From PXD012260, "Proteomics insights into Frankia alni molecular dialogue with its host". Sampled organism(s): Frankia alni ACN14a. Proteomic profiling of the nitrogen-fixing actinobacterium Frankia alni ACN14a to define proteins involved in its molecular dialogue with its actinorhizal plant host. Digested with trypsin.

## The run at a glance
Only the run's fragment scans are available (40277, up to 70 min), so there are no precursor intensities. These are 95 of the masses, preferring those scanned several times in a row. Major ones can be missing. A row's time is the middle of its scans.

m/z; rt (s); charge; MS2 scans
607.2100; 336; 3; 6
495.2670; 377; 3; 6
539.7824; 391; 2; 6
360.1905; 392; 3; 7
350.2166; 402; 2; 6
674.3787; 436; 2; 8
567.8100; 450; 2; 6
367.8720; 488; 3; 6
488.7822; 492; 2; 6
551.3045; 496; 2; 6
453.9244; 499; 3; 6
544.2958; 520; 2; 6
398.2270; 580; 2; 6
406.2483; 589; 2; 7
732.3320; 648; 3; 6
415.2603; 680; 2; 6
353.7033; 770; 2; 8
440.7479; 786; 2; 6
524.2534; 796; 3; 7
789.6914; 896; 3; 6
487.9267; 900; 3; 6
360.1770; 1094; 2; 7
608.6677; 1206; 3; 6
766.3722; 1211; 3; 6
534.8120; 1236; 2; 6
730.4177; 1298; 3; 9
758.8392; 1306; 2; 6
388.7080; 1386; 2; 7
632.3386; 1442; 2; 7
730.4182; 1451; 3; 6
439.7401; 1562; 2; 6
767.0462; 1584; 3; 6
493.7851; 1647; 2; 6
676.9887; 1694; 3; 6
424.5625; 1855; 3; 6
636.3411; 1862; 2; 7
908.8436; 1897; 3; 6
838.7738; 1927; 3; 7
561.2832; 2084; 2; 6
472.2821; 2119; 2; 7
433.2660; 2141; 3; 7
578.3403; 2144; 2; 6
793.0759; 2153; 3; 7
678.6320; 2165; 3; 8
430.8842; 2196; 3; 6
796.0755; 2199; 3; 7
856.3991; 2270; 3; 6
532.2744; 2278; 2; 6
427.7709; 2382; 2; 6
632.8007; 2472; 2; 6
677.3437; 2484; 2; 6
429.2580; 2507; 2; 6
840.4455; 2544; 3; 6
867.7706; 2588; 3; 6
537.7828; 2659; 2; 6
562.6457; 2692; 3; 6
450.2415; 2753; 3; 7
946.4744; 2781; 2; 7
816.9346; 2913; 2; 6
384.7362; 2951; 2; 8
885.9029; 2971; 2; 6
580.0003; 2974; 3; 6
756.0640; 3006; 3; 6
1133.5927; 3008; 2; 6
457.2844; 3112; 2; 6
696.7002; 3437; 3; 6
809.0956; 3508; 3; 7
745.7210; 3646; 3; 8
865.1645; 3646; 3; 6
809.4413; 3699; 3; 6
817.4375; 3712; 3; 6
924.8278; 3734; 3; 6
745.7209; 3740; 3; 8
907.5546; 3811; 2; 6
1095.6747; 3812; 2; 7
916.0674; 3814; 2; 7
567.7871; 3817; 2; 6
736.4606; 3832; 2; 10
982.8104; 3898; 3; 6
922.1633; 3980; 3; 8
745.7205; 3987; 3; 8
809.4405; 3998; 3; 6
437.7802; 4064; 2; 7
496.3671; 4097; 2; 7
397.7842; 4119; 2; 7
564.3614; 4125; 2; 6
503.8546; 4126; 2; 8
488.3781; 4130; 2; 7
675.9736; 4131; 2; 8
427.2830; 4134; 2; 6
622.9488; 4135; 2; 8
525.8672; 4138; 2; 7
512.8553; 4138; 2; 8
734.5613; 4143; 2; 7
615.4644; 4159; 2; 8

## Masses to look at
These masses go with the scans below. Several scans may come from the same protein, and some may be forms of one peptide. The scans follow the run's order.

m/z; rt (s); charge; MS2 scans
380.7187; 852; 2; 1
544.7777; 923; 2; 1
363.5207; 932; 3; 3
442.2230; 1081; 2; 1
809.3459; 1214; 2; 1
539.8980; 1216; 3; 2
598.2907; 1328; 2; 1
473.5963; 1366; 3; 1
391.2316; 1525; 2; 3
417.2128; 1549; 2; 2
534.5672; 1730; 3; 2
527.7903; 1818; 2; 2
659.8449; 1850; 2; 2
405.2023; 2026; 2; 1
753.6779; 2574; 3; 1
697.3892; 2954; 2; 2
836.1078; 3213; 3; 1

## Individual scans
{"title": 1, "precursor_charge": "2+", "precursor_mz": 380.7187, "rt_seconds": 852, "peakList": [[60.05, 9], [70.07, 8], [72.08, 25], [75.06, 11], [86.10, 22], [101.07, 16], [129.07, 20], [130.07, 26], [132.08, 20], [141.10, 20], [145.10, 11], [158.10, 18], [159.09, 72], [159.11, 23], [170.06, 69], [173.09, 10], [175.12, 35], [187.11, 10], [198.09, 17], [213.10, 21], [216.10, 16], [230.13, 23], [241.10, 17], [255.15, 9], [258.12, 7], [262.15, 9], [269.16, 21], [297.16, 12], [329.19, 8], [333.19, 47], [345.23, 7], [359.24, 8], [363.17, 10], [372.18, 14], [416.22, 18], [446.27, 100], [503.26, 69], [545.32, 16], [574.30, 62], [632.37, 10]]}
Best hit: AGSVIASR, probability 99%
From: Phosphate-specific transport system accessory protein PhoU (phoU, Q0RS34)
Identified fragments: 60.05 is imm S | 72.08 is imm V | 86.10 is imm L/I | 101.07 is a2 | 129.07 is b2 | 175.12 is y1 | 198.09 is b3-H2O | 216.10 is b3 | 262.15 is y2 | 297.16 is b4-H2O | 333.19 is y3 | 446.27 is y4 | 632.37 is y6
Probable co-eluting peptide: WASSGPR [z=2] - 258.12 is b2 | 329.19 is y3 | 416.22 is y4 | 503.26 is y5 | 574.30 is y6

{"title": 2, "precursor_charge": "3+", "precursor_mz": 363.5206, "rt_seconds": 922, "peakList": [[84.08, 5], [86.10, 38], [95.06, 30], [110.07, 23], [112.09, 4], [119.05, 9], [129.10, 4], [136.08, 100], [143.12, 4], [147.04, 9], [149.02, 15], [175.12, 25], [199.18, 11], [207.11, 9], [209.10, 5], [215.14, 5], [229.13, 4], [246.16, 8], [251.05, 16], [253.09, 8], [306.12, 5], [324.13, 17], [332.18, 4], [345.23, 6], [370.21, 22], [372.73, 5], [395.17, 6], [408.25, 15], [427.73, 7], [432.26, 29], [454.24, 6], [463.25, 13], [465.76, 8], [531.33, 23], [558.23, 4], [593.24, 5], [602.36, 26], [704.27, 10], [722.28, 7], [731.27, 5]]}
Best hit: YADHAVSVAR, probability 99%
From: Phosphate-specific transport system accessory protein PhoU (phoU, Q0RS34)
Identified fragments: 110.07 is imm H | 112.09 is imm R-NH3 | 136.08 is imm Y | 175.12 is y1 | 207.11 is a2 | 209.10 is internal HA | 229.13 is y2-NH3 | 246.16 is y2 | 253.09 is internal DH | 324.13 is internal ADH | 345.23 is y3 | 370.21 is y7 2+ | 395.17 is internal ADHA | 427.73 is y8 2+ | 432.26 is y4 | 454.24 is y9-H2O 2+ | 463.25 is y9 2+ | 531.33 is y5 | 558.23 is b5 | 602.36 is y6

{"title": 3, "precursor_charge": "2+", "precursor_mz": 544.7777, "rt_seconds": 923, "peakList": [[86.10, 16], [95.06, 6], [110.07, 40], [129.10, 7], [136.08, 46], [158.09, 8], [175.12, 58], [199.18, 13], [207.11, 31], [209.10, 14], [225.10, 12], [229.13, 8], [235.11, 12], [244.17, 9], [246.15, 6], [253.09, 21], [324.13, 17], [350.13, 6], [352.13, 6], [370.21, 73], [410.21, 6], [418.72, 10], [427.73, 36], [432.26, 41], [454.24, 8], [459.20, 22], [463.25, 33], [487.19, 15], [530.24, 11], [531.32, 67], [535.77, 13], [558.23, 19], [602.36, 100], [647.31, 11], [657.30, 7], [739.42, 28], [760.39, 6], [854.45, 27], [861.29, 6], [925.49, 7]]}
The same neutral mass as scan 2, at another charge and at about the same time. Shared peaks include scan 2's y1, y2, y4, y5, y6, y7 2+, y8 2+ and y9 2+.
Best hit: YADHAVSVAR, probability 99%
From: Phosphate-specific transport system accessory protein PhoU (phoU, Q0RS34)
Identified fragments: 110.07 is imm H | 136.08 is imm Y | 158.09 is y1-NH3 | 175.12 is y1 | 207.11 is a2 | 209.10 is internal HA | 225.10 is internal DH-CO | 229.13 is y2-NH3 | 235.11 is b2 | 246.15 is y2 | 253.09 is internal DH | 324.13 is internal ADH | 350.13 is b3 | 370.21 is y7 2+ | 418.72 is y8-H2O 2+ | 427.73 is y8 2+ | 432.26 is y4 | 454.24 is y9-H2O 2+ | 459.20 is a4 | 463.25 is y9 2+ | 487.19 is b4 | 530.24 is a5 | 531.32 is y5 | 535.77 is precursor-H2O 2+ | 558.23 is b5 | 602.36 is y6 | 657.30 is b6 | 739.42 is y7 | 854.45 is y8 | 925.49 is y9

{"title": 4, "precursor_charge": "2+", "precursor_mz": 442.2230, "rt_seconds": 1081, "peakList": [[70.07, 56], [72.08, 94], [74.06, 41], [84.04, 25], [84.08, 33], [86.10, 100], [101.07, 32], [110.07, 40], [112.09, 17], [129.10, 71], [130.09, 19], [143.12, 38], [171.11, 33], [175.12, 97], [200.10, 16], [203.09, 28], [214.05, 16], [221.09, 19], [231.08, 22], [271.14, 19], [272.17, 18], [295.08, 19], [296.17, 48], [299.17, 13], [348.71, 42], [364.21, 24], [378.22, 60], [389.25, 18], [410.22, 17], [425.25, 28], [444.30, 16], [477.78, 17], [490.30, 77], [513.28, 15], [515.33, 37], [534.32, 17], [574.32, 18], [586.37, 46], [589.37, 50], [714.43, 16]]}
Best hit: M[Oxidation]M[Oxidation]VTTLR, probability 99%
From: Phosphate-specific transport system accessory protein PhoU (phoU, Q0RS34)
Identified fragments: 72.08 is imm V | 74.06 is imm T | 86.10 is imm L/I | 112.09 is imm R-NH3 | 175.12 is y1 | 231.08 is b2-CH4SO | 295.08 is b2 | 389.25 is y3 | 410.22 is precursor-CH4SO 2+ | 490.30 is y4 | 589.37 is y5
Probable co-eluting peptide: VAQAAAVVR [z=2] - 171.11 is b2 | 299.17 is b3 | 444.30 is y4 | 515.33 is y5 | 586.37 is y6

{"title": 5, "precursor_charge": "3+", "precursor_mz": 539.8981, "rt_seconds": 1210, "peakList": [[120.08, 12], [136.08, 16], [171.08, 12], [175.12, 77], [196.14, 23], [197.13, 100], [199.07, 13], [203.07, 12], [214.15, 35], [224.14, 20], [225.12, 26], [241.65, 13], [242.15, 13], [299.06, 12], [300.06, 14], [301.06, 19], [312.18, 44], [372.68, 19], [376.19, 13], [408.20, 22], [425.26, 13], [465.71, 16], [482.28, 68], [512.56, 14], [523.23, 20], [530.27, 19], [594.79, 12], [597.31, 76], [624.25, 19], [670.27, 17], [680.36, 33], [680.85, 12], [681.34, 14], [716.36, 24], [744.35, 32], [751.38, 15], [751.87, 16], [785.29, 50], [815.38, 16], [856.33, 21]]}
Best hit: QLESDDDAM[Oxidation]DGLHR, probability 99%
From: Phosphate-specific transport system accessory protein PhoU (phoU, Q0RS34)
Identified fragments: 175.12 is y1 | 203.07 is internal SD | 214.15 is a2 | 224.14 is b2-H2O | 225.12 is b2-NH3 | 241.65 is y4 2+ | 242.15 is b2 | 312.18 is y2 | 372.68 is y6 2+ | 376.19 is y7-CH4SO 2+ | 408.20 is y7 2+ | 425.26 is y3 | 465.71 is y8 2+ | 482.28 is y4 | 523.23 is y9 2+ | 597.31 is y5 | 624.25 is y11 2+ | 670.27 is b6-H2O | 744.35 is y6 | 751.38 is y7-CH4SO | 785.29 is b7-H2O | 815.38 is y7 | 856.33 is b8-H2O

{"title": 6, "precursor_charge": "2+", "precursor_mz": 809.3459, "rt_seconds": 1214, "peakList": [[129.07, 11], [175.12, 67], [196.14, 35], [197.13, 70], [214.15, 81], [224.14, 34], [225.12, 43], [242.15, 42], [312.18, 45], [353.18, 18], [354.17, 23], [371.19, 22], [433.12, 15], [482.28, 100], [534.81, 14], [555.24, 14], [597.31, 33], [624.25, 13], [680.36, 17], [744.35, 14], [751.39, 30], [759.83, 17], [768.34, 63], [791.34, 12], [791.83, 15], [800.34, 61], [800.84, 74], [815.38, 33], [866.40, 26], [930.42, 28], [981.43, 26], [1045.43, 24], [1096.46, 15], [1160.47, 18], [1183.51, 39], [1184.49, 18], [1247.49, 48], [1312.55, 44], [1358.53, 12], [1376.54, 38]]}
Same neutral mass as scan 5, at another charge and at about the same time. Shared peaks include scan 5's b2, y1, y2, y4, y5, y6, y7 and y11 2+.
Best hit: QLESDDDAM[Oxidation]DGLHR, probability 99%
From: Phosphate-specific transport system accessory protein PhoU (phoU, Q0RS34)
Identified fragments: 175.12 is y1 | 214.15 is a2 | 224.14 is b2-H2O | 225.12 is b2-NH3 | 242.15 is b2 | 312.18 is y2 | 353.18 is b3-H2O | 354.17 is b3-NH3 | 371.19 is b3 | 433.12 is internal SDDD | 482.28 is y4 | 555.24 is b5-H2O | 597.31 is y5 | 624.25 is y11 2+ | 744.35 is y6 | 751.39 is y7-CH4SO | 800.34 is precursor-H2O 2+ | 800.84 is precursor-NH3 2+ | 815.38 is y7 | 930.42 is y8 | 981.43 is y9-CH4SO | 1045.43 is y9 | 1096.46 is y10-CH4SO | 1160.47 is y10 | 1247.49 is y11 | 1312.55 is y12-CH4SO | 1358.53 is y12-H2O | 1376.54 is y12

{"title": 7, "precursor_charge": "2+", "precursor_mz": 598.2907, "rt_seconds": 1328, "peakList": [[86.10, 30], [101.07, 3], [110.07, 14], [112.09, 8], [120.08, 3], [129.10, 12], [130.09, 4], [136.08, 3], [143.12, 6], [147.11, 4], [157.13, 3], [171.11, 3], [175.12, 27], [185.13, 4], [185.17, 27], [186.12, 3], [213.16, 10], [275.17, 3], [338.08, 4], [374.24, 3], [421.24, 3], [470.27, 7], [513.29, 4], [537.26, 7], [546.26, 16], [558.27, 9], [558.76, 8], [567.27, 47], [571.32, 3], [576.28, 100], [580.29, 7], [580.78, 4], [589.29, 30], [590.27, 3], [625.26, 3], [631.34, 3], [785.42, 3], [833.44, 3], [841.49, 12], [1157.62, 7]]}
Best hit: not identified

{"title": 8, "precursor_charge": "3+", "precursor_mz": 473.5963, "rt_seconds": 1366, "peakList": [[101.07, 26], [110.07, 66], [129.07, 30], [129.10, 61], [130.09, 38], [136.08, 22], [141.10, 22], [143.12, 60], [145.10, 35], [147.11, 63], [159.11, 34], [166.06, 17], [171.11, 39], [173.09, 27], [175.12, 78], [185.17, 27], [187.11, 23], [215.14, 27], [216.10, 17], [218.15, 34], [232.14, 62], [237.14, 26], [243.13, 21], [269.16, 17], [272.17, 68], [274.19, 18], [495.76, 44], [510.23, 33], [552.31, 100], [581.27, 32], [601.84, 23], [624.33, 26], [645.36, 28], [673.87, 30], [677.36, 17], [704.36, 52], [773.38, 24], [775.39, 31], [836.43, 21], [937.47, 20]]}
Best hit: AGSVIASRDTELAK selected as M+1, probability 99%
From: Phosphate-specific transport system accessory protein PhoU (phoU, Q0RS34)
Identified fragments: 101.07 is a2 | 129.07 is b2 | 129.10 is y1-H2O | 130.09 is y1-NH3 | 147.11 is y1 | 216.10 is b3 | 218.15 is y2 | 495.76 is y9 2+ | 552.31 is y10 2+ | 601.84 is y11 2+ | 645.36 is y12 2+ | 673.87 is y13 2+

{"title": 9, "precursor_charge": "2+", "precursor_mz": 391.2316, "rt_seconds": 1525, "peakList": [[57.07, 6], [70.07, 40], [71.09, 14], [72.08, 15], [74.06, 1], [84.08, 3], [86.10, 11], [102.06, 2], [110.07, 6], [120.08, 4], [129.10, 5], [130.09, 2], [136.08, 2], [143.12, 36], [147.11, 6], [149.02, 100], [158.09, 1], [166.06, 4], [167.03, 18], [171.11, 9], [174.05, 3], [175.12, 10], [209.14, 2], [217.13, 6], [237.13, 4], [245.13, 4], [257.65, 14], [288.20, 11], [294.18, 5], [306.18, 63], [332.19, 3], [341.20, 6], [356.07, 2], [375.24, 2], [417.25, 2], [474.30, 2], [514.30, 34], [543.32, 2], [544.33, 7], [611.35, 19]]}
Best hit: AVPPELR, probability 99%
From: Phosphate-specific transport system accessory protein PhoU (phoU, Q0RS34)
Identified fragments: 70.07 is imm P | 72.08 is imm V | 86.10 is imm L/I | 102.06 is imm E | 143.12 is a2 | 158.09 is y1-NH3 | 171.11 is b2 | 175.12 is y1 | 257.65 is y4 2+ | 288.20 is y2 | 294.18 is internal VPP | 306.18 is y5 2+ | 417.25 is y3 | 514.30 is y4 | 611.35 is y5

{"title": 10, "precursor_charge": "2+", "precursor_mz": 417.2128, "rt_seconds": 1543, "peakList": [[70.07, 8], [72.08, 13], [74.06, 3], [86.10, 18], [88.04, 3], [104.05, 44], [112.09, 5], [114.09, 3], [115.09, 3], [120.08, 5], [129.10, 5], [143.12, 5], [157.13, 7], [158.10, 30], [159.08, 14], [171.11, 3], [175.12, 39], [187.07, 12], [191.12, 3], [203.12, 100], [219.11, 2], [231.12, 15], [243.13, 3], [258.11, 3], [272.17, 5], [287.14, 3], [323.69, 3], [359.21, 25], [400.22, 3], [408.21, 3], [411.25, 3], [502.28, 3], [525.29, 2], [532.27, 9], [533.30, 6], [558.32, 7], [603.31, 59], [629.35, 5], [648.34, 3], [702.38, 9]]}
Best hit: MVADLER, probability 90%; else MVADIER, probability 10%
I/L variants: identical fragment masses.
From: Phosphate-specific transport system accessory protein PhoU (phoU, Q0RS34)
Identified fragments for the leading candidate: 72.08 is imm V | 86.10 is imm L/I | 88.04 is imm D | 104.05 is imm M | 112.09 is imm R-NH3 | 143.12 is internal VA-CO | 159.08 is internal AD-CO | 171.11 is internal VA | 175.12 is y1 | 187.07 is internal AD | 203.12 is a2 | 231.12 is b2 | 243.13 is internal LE | 287.14 is y2-NH3 | 400.22 is y3-NH3 | 532.27 is y4 | 603.31 is y5 | 702.38 is y6

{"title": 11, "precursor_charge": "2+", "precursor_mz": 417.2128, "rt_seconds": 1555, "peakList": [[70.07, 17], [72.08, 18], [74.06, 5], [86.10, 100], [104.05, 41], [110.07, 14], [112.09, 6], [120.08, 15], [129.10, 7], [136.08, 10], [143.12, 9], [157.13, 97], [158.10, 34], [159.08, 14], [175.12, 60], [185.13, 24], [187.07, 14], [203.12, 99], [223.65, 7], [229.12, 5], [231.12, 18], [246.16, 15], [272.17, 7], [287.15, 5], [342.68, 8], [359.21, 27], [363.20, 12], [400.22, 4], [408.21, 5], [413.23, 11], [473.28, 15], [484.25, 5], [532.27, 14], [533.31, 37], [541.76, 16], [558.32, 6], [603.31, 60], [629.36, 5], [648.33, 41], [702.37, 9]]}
The same precursor as scan 10 and at about the same time. The peaks in common include that scan's b2, y1, y4, y5 and y6.
Best hit: MVADLER, probability 90%; else MVADIER, probability 10%
I/L variants: identical fragment masses.
From: Phosphate-specific transport system accessory protein PhoU (phoU, Q0RS34)
Identified fragments for the leading candidate: 72.08 is imm V | 86.10 is imm L/I | 104.05 is imm M | 112.09 is imm R-NH3 | 159.08 is internal AD-CO | 175.12 is y1 | 187.07 is internal AD | 203.12 is a2 | 229.12 is internal DL | 231.12 is b2 | 400.22 is y3-NH3 | 532.27 is y4 | 603.31 is y5 | 702.37 is y6

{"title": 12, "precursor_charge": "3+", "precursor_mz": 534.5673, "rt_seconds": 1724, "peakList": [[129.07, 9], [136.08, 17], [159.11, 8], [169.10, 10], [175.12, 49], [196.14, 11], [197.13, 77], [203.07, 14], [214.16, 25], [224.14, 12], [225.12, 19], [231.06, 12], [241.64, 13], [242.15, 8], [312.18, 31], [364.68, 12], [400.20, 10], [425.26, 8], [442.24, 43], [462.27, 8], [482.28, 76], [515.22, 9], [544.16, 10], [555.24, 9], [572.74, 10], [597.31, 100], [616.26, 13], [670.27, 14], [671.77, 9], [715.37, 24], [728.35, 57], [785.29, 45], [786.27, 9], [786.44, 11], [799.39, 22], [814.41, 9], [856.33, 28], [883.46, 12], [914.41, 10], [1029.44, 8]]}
Relative to scan 5, this peptide measures about 15.99 Da lighter. The peaks in common include scan 5's b2, y1, y2, y3, y4, y4 2+ and y5. Shifted by that mass, divided by the ion's charge: that scan's y6 to 728.35, y6 2+ to 364.68, y7 to 799.39, y7 2+ to 400.20, y9 2+ to 515.22.
Best hit: QLESDDDAMDGLHR, probability 99%
From: Phosphate-specific transport system accessory protein PhoU (phoU, Q0RS34)
Identified fragments: 175.12 is y1 | 203.07 is internal SD | 214.16 is a2 | 224.14 is b2-H2O | 225.12 is b2-NH3 | 231.06 is internal DD | 241.64 is y4 2+ | 242.15 is b2 | 312.18 is y2 | 364.68 is y6 2+ | 400.20 is y7 2+ | 425.26 is y3 | 482.28 is y4 | 515.22 is y9 2+ | 555.24 is b5-H2O | 572.74 is y10 2+ | 597.31 is y5 | 616.26 is y11 2+ | 670.27 is b6-H2O | 671.77 is y12-H2O 2+ | 728.35 is y6 | 785.29 is b7-H2O | 799.39 is y7 | 856.33 is b8-H2O | 914.41 is y8 | 1029.44 is y9

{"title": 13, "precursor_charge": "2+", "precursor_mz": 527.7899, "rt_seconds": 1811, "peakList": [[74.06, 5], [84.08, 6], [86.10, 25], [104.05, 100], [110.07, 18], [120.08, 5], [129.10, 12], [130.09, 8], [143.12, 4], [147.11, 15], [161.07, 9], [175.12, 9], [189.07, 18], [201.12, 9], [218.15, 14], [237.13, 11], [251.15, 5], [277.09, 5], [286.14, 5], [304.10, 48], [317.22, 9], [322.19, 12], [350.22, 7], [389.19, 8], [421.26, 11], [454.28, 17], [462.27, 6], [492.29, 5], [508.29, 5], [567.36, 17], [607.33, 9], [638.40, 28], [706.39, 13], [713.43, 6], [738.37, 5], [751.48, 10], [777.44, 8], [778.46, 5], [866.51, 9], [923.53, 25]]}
Best hit: MGDLALHVAK, probability 99%
From: Phosphate-specific transport system accessory protein PhoU (phoU, Q0RS34)
Identified fragments: 84.08 is imm K-NH3 | 86.10 is imm L/I | 104.05 is imm M | 110.07 is imm H | 129.10 is y1-H2O | 130.09 is y1-NH3 | 147.11 is y1 | 161.07 is a2 | 189.07 is b2 | 201.12 is y2-NH3 | 218.15 is y2 | 237.13 is internal HV | 251.15 is internal LH | 286.14 is internal GDL | 304.10 is b3 | 317.22 is y3 | 322.19 is internal ALH | 350.22 is internal LHV | 421.26 is internal ALHV | 454.28 is y4 | 462.27 is y9 2+ | 567.36 is y5 | 638.40 is y6 | 738.37 is b7 | 751.48 is y7 | 866.51 is y8 | 923.53 is y9

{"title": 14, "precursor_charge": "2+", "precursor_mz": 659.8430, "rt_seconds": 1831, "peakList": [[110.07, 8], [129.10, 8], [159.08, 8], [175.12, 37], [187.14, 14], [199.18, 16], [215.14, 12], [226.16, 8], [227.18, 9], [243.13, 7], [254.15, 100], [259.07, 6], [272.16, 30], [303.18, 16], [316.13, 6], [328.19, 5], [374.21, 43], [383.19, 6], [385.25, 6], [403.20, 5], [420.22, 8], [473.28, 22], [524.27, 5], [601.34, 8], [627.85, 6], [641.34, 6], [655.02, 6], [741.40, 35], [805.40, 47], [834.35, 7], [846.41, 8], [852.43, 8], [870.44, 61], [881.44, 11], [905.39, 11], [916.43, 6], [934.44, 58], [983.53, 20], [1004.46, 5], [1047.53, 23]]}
Best hit: GTLLEM[Oxidation]GQVAQR, probability 99%
From: Phosphate-specific transport system accessory protein PhoU (phoU, Q0RS34)
Identified fragments: 159.08 is b2 | 175.12 is y1 | 187.14 is internal TL-CO | 199.18 is internal LL-CO | 215.14 is internal TL | 227.18 is internal LL | 243.13 is internal LE | 254.15 is b3-H2O | 272.16 is b3 | 303.18 is y2 | 374.21 is y3 | 385.25 is b4 | 403.20 is y7 2+ | 473.28 is y4 | 524.27 is y9 2+ | 601.34 is y5 | 627.85 is precursor-CH4SO 2+ | 641.34 is y6-NH3 | 741.40 is y7-CH4SO | 805.40 is y7 | 846.41 is b8 | 870.44 is y8-CH4SO | 916.43 is y8-H2O | 934.44 is y8 | 983.53 is y9-CH4SO | 1047.53 is y9

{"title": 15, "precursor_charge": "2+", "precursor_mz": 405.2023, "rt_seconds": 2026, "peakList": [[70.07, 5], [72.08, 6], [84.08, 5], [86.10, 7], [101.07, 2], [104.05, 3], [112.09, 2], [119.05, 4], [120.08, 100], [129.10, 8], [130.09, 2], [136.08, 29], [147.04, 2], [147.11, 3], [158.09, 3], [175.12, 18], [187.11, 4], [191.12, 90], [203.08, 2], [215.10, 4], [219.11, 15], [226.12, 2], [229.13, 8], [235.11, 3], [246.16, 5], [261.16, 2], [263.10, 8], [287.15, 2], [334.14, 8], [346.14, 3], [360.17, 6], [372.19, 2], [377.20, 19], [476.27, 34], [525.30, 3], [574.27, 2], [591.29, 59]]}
Best hit: AFDVMAR, probability 99%
From: Phosphate-specific transport system accessory protein PhoU (phoU, Q0RS34)
Identified fragments: 72.08 is imm V | 104.05 is imm M | 112.09 is imm R-NH3 | 120.08 is imm F | 158.09 is y1-NH3 | 175.12 is y1 | 187.11 is internal DV-CO | 191.12 is a2 | 203.08 is internal MA | 215.10 is internal DV | 219.11 is b2 | 229.13 is y2-NH3 | 235.11 is internal FD-CO | 246.16 is y2 | 263.10 is internal FD | 334.14 is b3 | 346.14 is internal DVM | 360.17 is y3-NH3 | 377.20 is y3 | 476.27 is y4 | 574.27 is y5-NH3 | 591.29 is y5

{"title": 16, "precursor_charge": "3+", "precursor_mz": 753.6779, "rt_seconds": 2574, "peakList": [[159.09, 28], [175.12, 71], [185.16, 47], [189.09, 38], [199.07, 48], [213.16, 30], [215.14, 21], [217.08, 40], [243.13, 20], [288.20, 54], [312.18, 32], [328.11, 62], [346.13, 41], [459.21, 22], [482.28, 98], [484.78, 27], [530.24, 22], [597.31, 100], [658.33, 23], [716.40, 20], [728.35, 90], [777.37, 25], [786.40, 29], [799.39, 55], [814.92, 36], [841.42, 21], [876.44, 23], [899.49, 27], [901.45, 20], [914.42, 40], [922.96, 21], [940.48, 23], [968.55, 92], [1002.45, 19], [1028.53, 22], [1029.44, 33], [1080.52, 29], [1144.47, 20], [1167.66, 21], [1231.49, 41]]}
Compared with scan 12, the neutral mass is about 657.33 Da heavier. Recurring here: scan 12's y1, y2, y4, y5, y6, y7, y8 and y9. Moved by the same mass: that scan's b2 to 899.49 (b8 here).
Best hit: DTELAKQLESDDDAMDGLHR, probability 99%
From: Phosphate-specific transport system accessory protein PhoU (phoU, Q0RS34)
Identified fragments: 175.12 is y1 | 189.09 is a2 | 199.07 is b2-H2O | 215.14 is internal EL-CO | 217.08 is b2 | 243.13 is internal EL | 312.18 is y2 | 328.11 is b3-H2O | 346.13 is b3 | 459.21 is b4 | 482.28 is y4 | 530.24 is b5 | 597.31 is y5 | 658.33 is b6 | 728.35 is y6 | 786.40 is b7 | 799.39 is y7 | 899.49 is b8 | 914.42 is y8 | 1028.53 is b9 | 1029.44 is y9 | 1144.47 is y10 | 1231.49 is y11

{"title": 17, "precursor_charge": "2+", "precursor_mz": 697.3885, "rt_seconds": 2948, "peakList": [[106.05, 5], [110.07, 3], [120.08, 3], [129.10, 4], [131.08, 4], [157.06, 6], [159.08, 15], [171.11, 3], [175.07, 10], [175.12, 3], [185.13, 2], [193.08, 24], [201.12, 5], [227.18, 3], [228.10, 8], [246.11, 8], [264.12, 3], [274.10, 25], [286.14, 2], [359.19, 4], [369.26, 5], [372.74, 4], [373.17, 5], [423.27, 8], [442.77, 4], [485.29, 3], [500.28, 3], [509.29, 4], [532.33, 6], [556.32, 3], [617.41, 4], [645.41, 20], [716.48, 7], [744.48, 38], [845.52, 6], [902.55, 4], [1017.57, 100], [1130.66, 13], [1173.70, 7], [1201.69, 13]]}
Best hit: RVIYLVTGDIASS, probability 99%
From: Phosphate-specific transport system accessory protein PhoU (phoU, Q0RS34)
Identified fragments: 106.05 is y1 | 131.08 is internal TG-CO | 159.08 is internal TG | 175.07 is y2-H2O | 185.13 is internal IA | 193.08 is y2 | 201.12 is internal VT | 246.11 is y3-H2O | 264.12 is y3 | 274.10 is internal TGD | 286.14 is internal GDI | 359.19 is y4-H2O | 369.26 is b3 | 372.74 is b6 2+ | 373.17 is internal VTGD | 423.27 is b7 2+ | 442.77 is b8-H2O 2+ | 500.28 is b9-H2O 2+ | 509.29 is b9 2+ | 532.33 is b4 | 617.41 is a5 | 645.41 is b5 | 716.48 is a6 | 744.48 is b6 | 845.52 is b7 | 902.55 is b8 | 1017.57 is b9 | 1130.66 is b10 | 1173.70 is a11 | 1201.69 is b11

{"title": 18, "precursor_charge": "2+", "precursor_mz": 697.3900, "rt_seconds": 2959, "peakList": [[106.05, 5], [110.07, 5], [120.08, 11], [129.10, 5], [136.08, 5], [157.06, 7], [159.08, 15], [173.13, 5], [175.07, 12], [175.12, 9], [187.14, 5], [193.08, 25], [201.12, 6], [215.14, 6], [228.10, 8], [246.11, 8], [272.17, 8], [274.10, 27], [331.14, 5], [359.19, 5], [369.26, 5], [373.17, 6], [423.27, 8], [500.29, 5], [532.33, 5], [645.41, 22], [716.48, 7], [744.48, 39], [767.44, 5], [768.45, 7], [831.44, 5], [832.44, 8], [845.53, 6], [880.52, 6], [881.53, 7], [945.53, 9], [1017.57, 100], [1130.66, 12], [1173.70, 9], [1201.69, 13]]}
The same precursor as scan 17 and at about the same time. The peaks in common include scan 17's b6, b7, b7 2+, b9, b10, b11, y1 and y2.
Best hit: RVIYLVTGDIASS, probability 99%
From: Phosphate-specific transport system accessory protein PhoU (phoU, Q0RS34)
Identified fragments: 106.05 is y1 | 136.08 is imm Y | 159.08 is internal TG | 173.13 is internal VT-CO | 175.07 is y2-H2O | 193.08 is y2 | 201.12 is internal VT | 246.11 is y3-H2O | 274.10 is internal TGD | 359.19 is y4-H2O | 369.26 is b3 | 373.17 is internal VTGD | 423.27 is b7 2+ | 500.29 is b9-H2O 2+ | 532.33 is b4 | 645.41 is b5 | 716.48 is a6 | 744.48 is b6 | 845.53 is b7 | 1017.57 is b9 | 1130.66 is b10 | 1173.70 is a11 | 1201.69 is b11

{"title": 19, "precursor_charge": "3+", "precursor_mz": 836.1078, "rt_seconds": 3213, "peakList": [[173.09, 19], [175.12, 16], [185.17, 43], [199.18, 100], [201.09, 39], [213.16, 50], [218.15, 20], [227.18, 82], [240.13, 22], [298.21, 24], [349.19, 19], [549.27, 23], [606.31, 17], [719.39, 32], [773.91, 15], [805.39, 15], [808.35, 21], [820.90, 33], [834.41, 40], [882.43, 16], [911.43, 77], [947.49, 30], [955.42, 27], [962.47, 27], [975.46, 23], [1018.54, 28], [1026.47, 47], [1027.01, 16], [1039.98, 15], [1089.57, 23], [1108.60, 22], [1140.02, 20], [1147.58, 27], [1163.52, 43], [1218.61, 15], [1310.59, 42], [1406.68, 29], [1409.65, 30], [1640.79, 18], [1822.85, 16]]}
Best hit: VLIEKPWPHGMEAAIDITLC[Carbamidomethyl]GR, probability 90%
From: Phosphate-specific transport system accessory protein PhoU (phoU, Q0RS34)
Identified fragments: 175.12 is y1 | 185.17 is a2 | 213.16 is b2 | 606.31 is y5 | 719.39 is y6 | 820.90 is y15 2+ | 834.41 is y7 | 947.49 is y8 | 962.47 is y17 2+ | 1018.54 is y9 | 1089.57 is y10 | 1147.58 is y20 2+ | 1218.61 is y11 | 1406.68 is y13 | 1640.79 is y15
Probable co-eluting peptide: ILAEEGAPDTVVFHAFSGDAEMAK [z=3] - 218.15 is y2 | 227.18 is b2 | 298.21 is b3 | 349.19 is y3 | 549.27 is y5 | 808.35 is y8 | 955.42 is y9 | 1163.52 is y11 | 1310.59 is y12 | 1409.65 is y13

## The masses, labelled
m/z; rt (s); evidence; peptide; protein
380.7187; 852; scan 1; AGSVIASR; phoU
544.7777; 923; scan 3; YADHAVSVAR; phoU
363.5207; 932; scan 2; YADHAVSVAR; phoU
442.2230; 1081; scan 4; M[Oxidation]M[Oxidation]VTTLR; phoU
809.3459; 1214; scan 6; QLESDDDAM[Oxidation]DGLHR; phoU
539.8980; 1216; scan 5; QLESDDDAM[Oxidation]DGLHR; phoU
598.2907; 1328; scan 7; unknown; -
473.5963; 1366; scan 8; AGSVIASRDTELAK selected as M+1; phoU
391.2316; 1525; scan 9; AVPPELR; phoU
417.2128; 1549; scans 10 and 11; MVADLER; phoU
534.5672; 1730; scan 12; QLESDDDAMDGLHR; phoU
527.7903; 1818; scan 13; MGDLALHVAK; phoU
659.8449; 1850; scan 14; GTLLEM[Oxidation]GQVAQR; phoU
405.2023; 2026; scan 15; AFDVMAR; phoU
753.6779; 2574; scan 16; DTELAKQLESDDDAMDGLHR; phoU
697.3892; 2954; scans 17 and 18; RVIYLVTGDIASS; phoU
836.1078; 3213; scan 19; VLIEKPWPHGMEAAIDITLC[Carbamidomethyl]GR; phoU

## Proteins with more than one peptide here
- Scans 1, 2, 3, 4, 5, 6, 8, 9, 10, 11, 12, 13, 14, 15, 16, 17, 18 and 19: 13 peptides of Phosphate-specific transport system accessory protein PhoU (phoU, Q0RS34). These scans cover residues 63-69, 79-102, 112-130, 135-162, 167-188 and 193-215 of its 215 residues.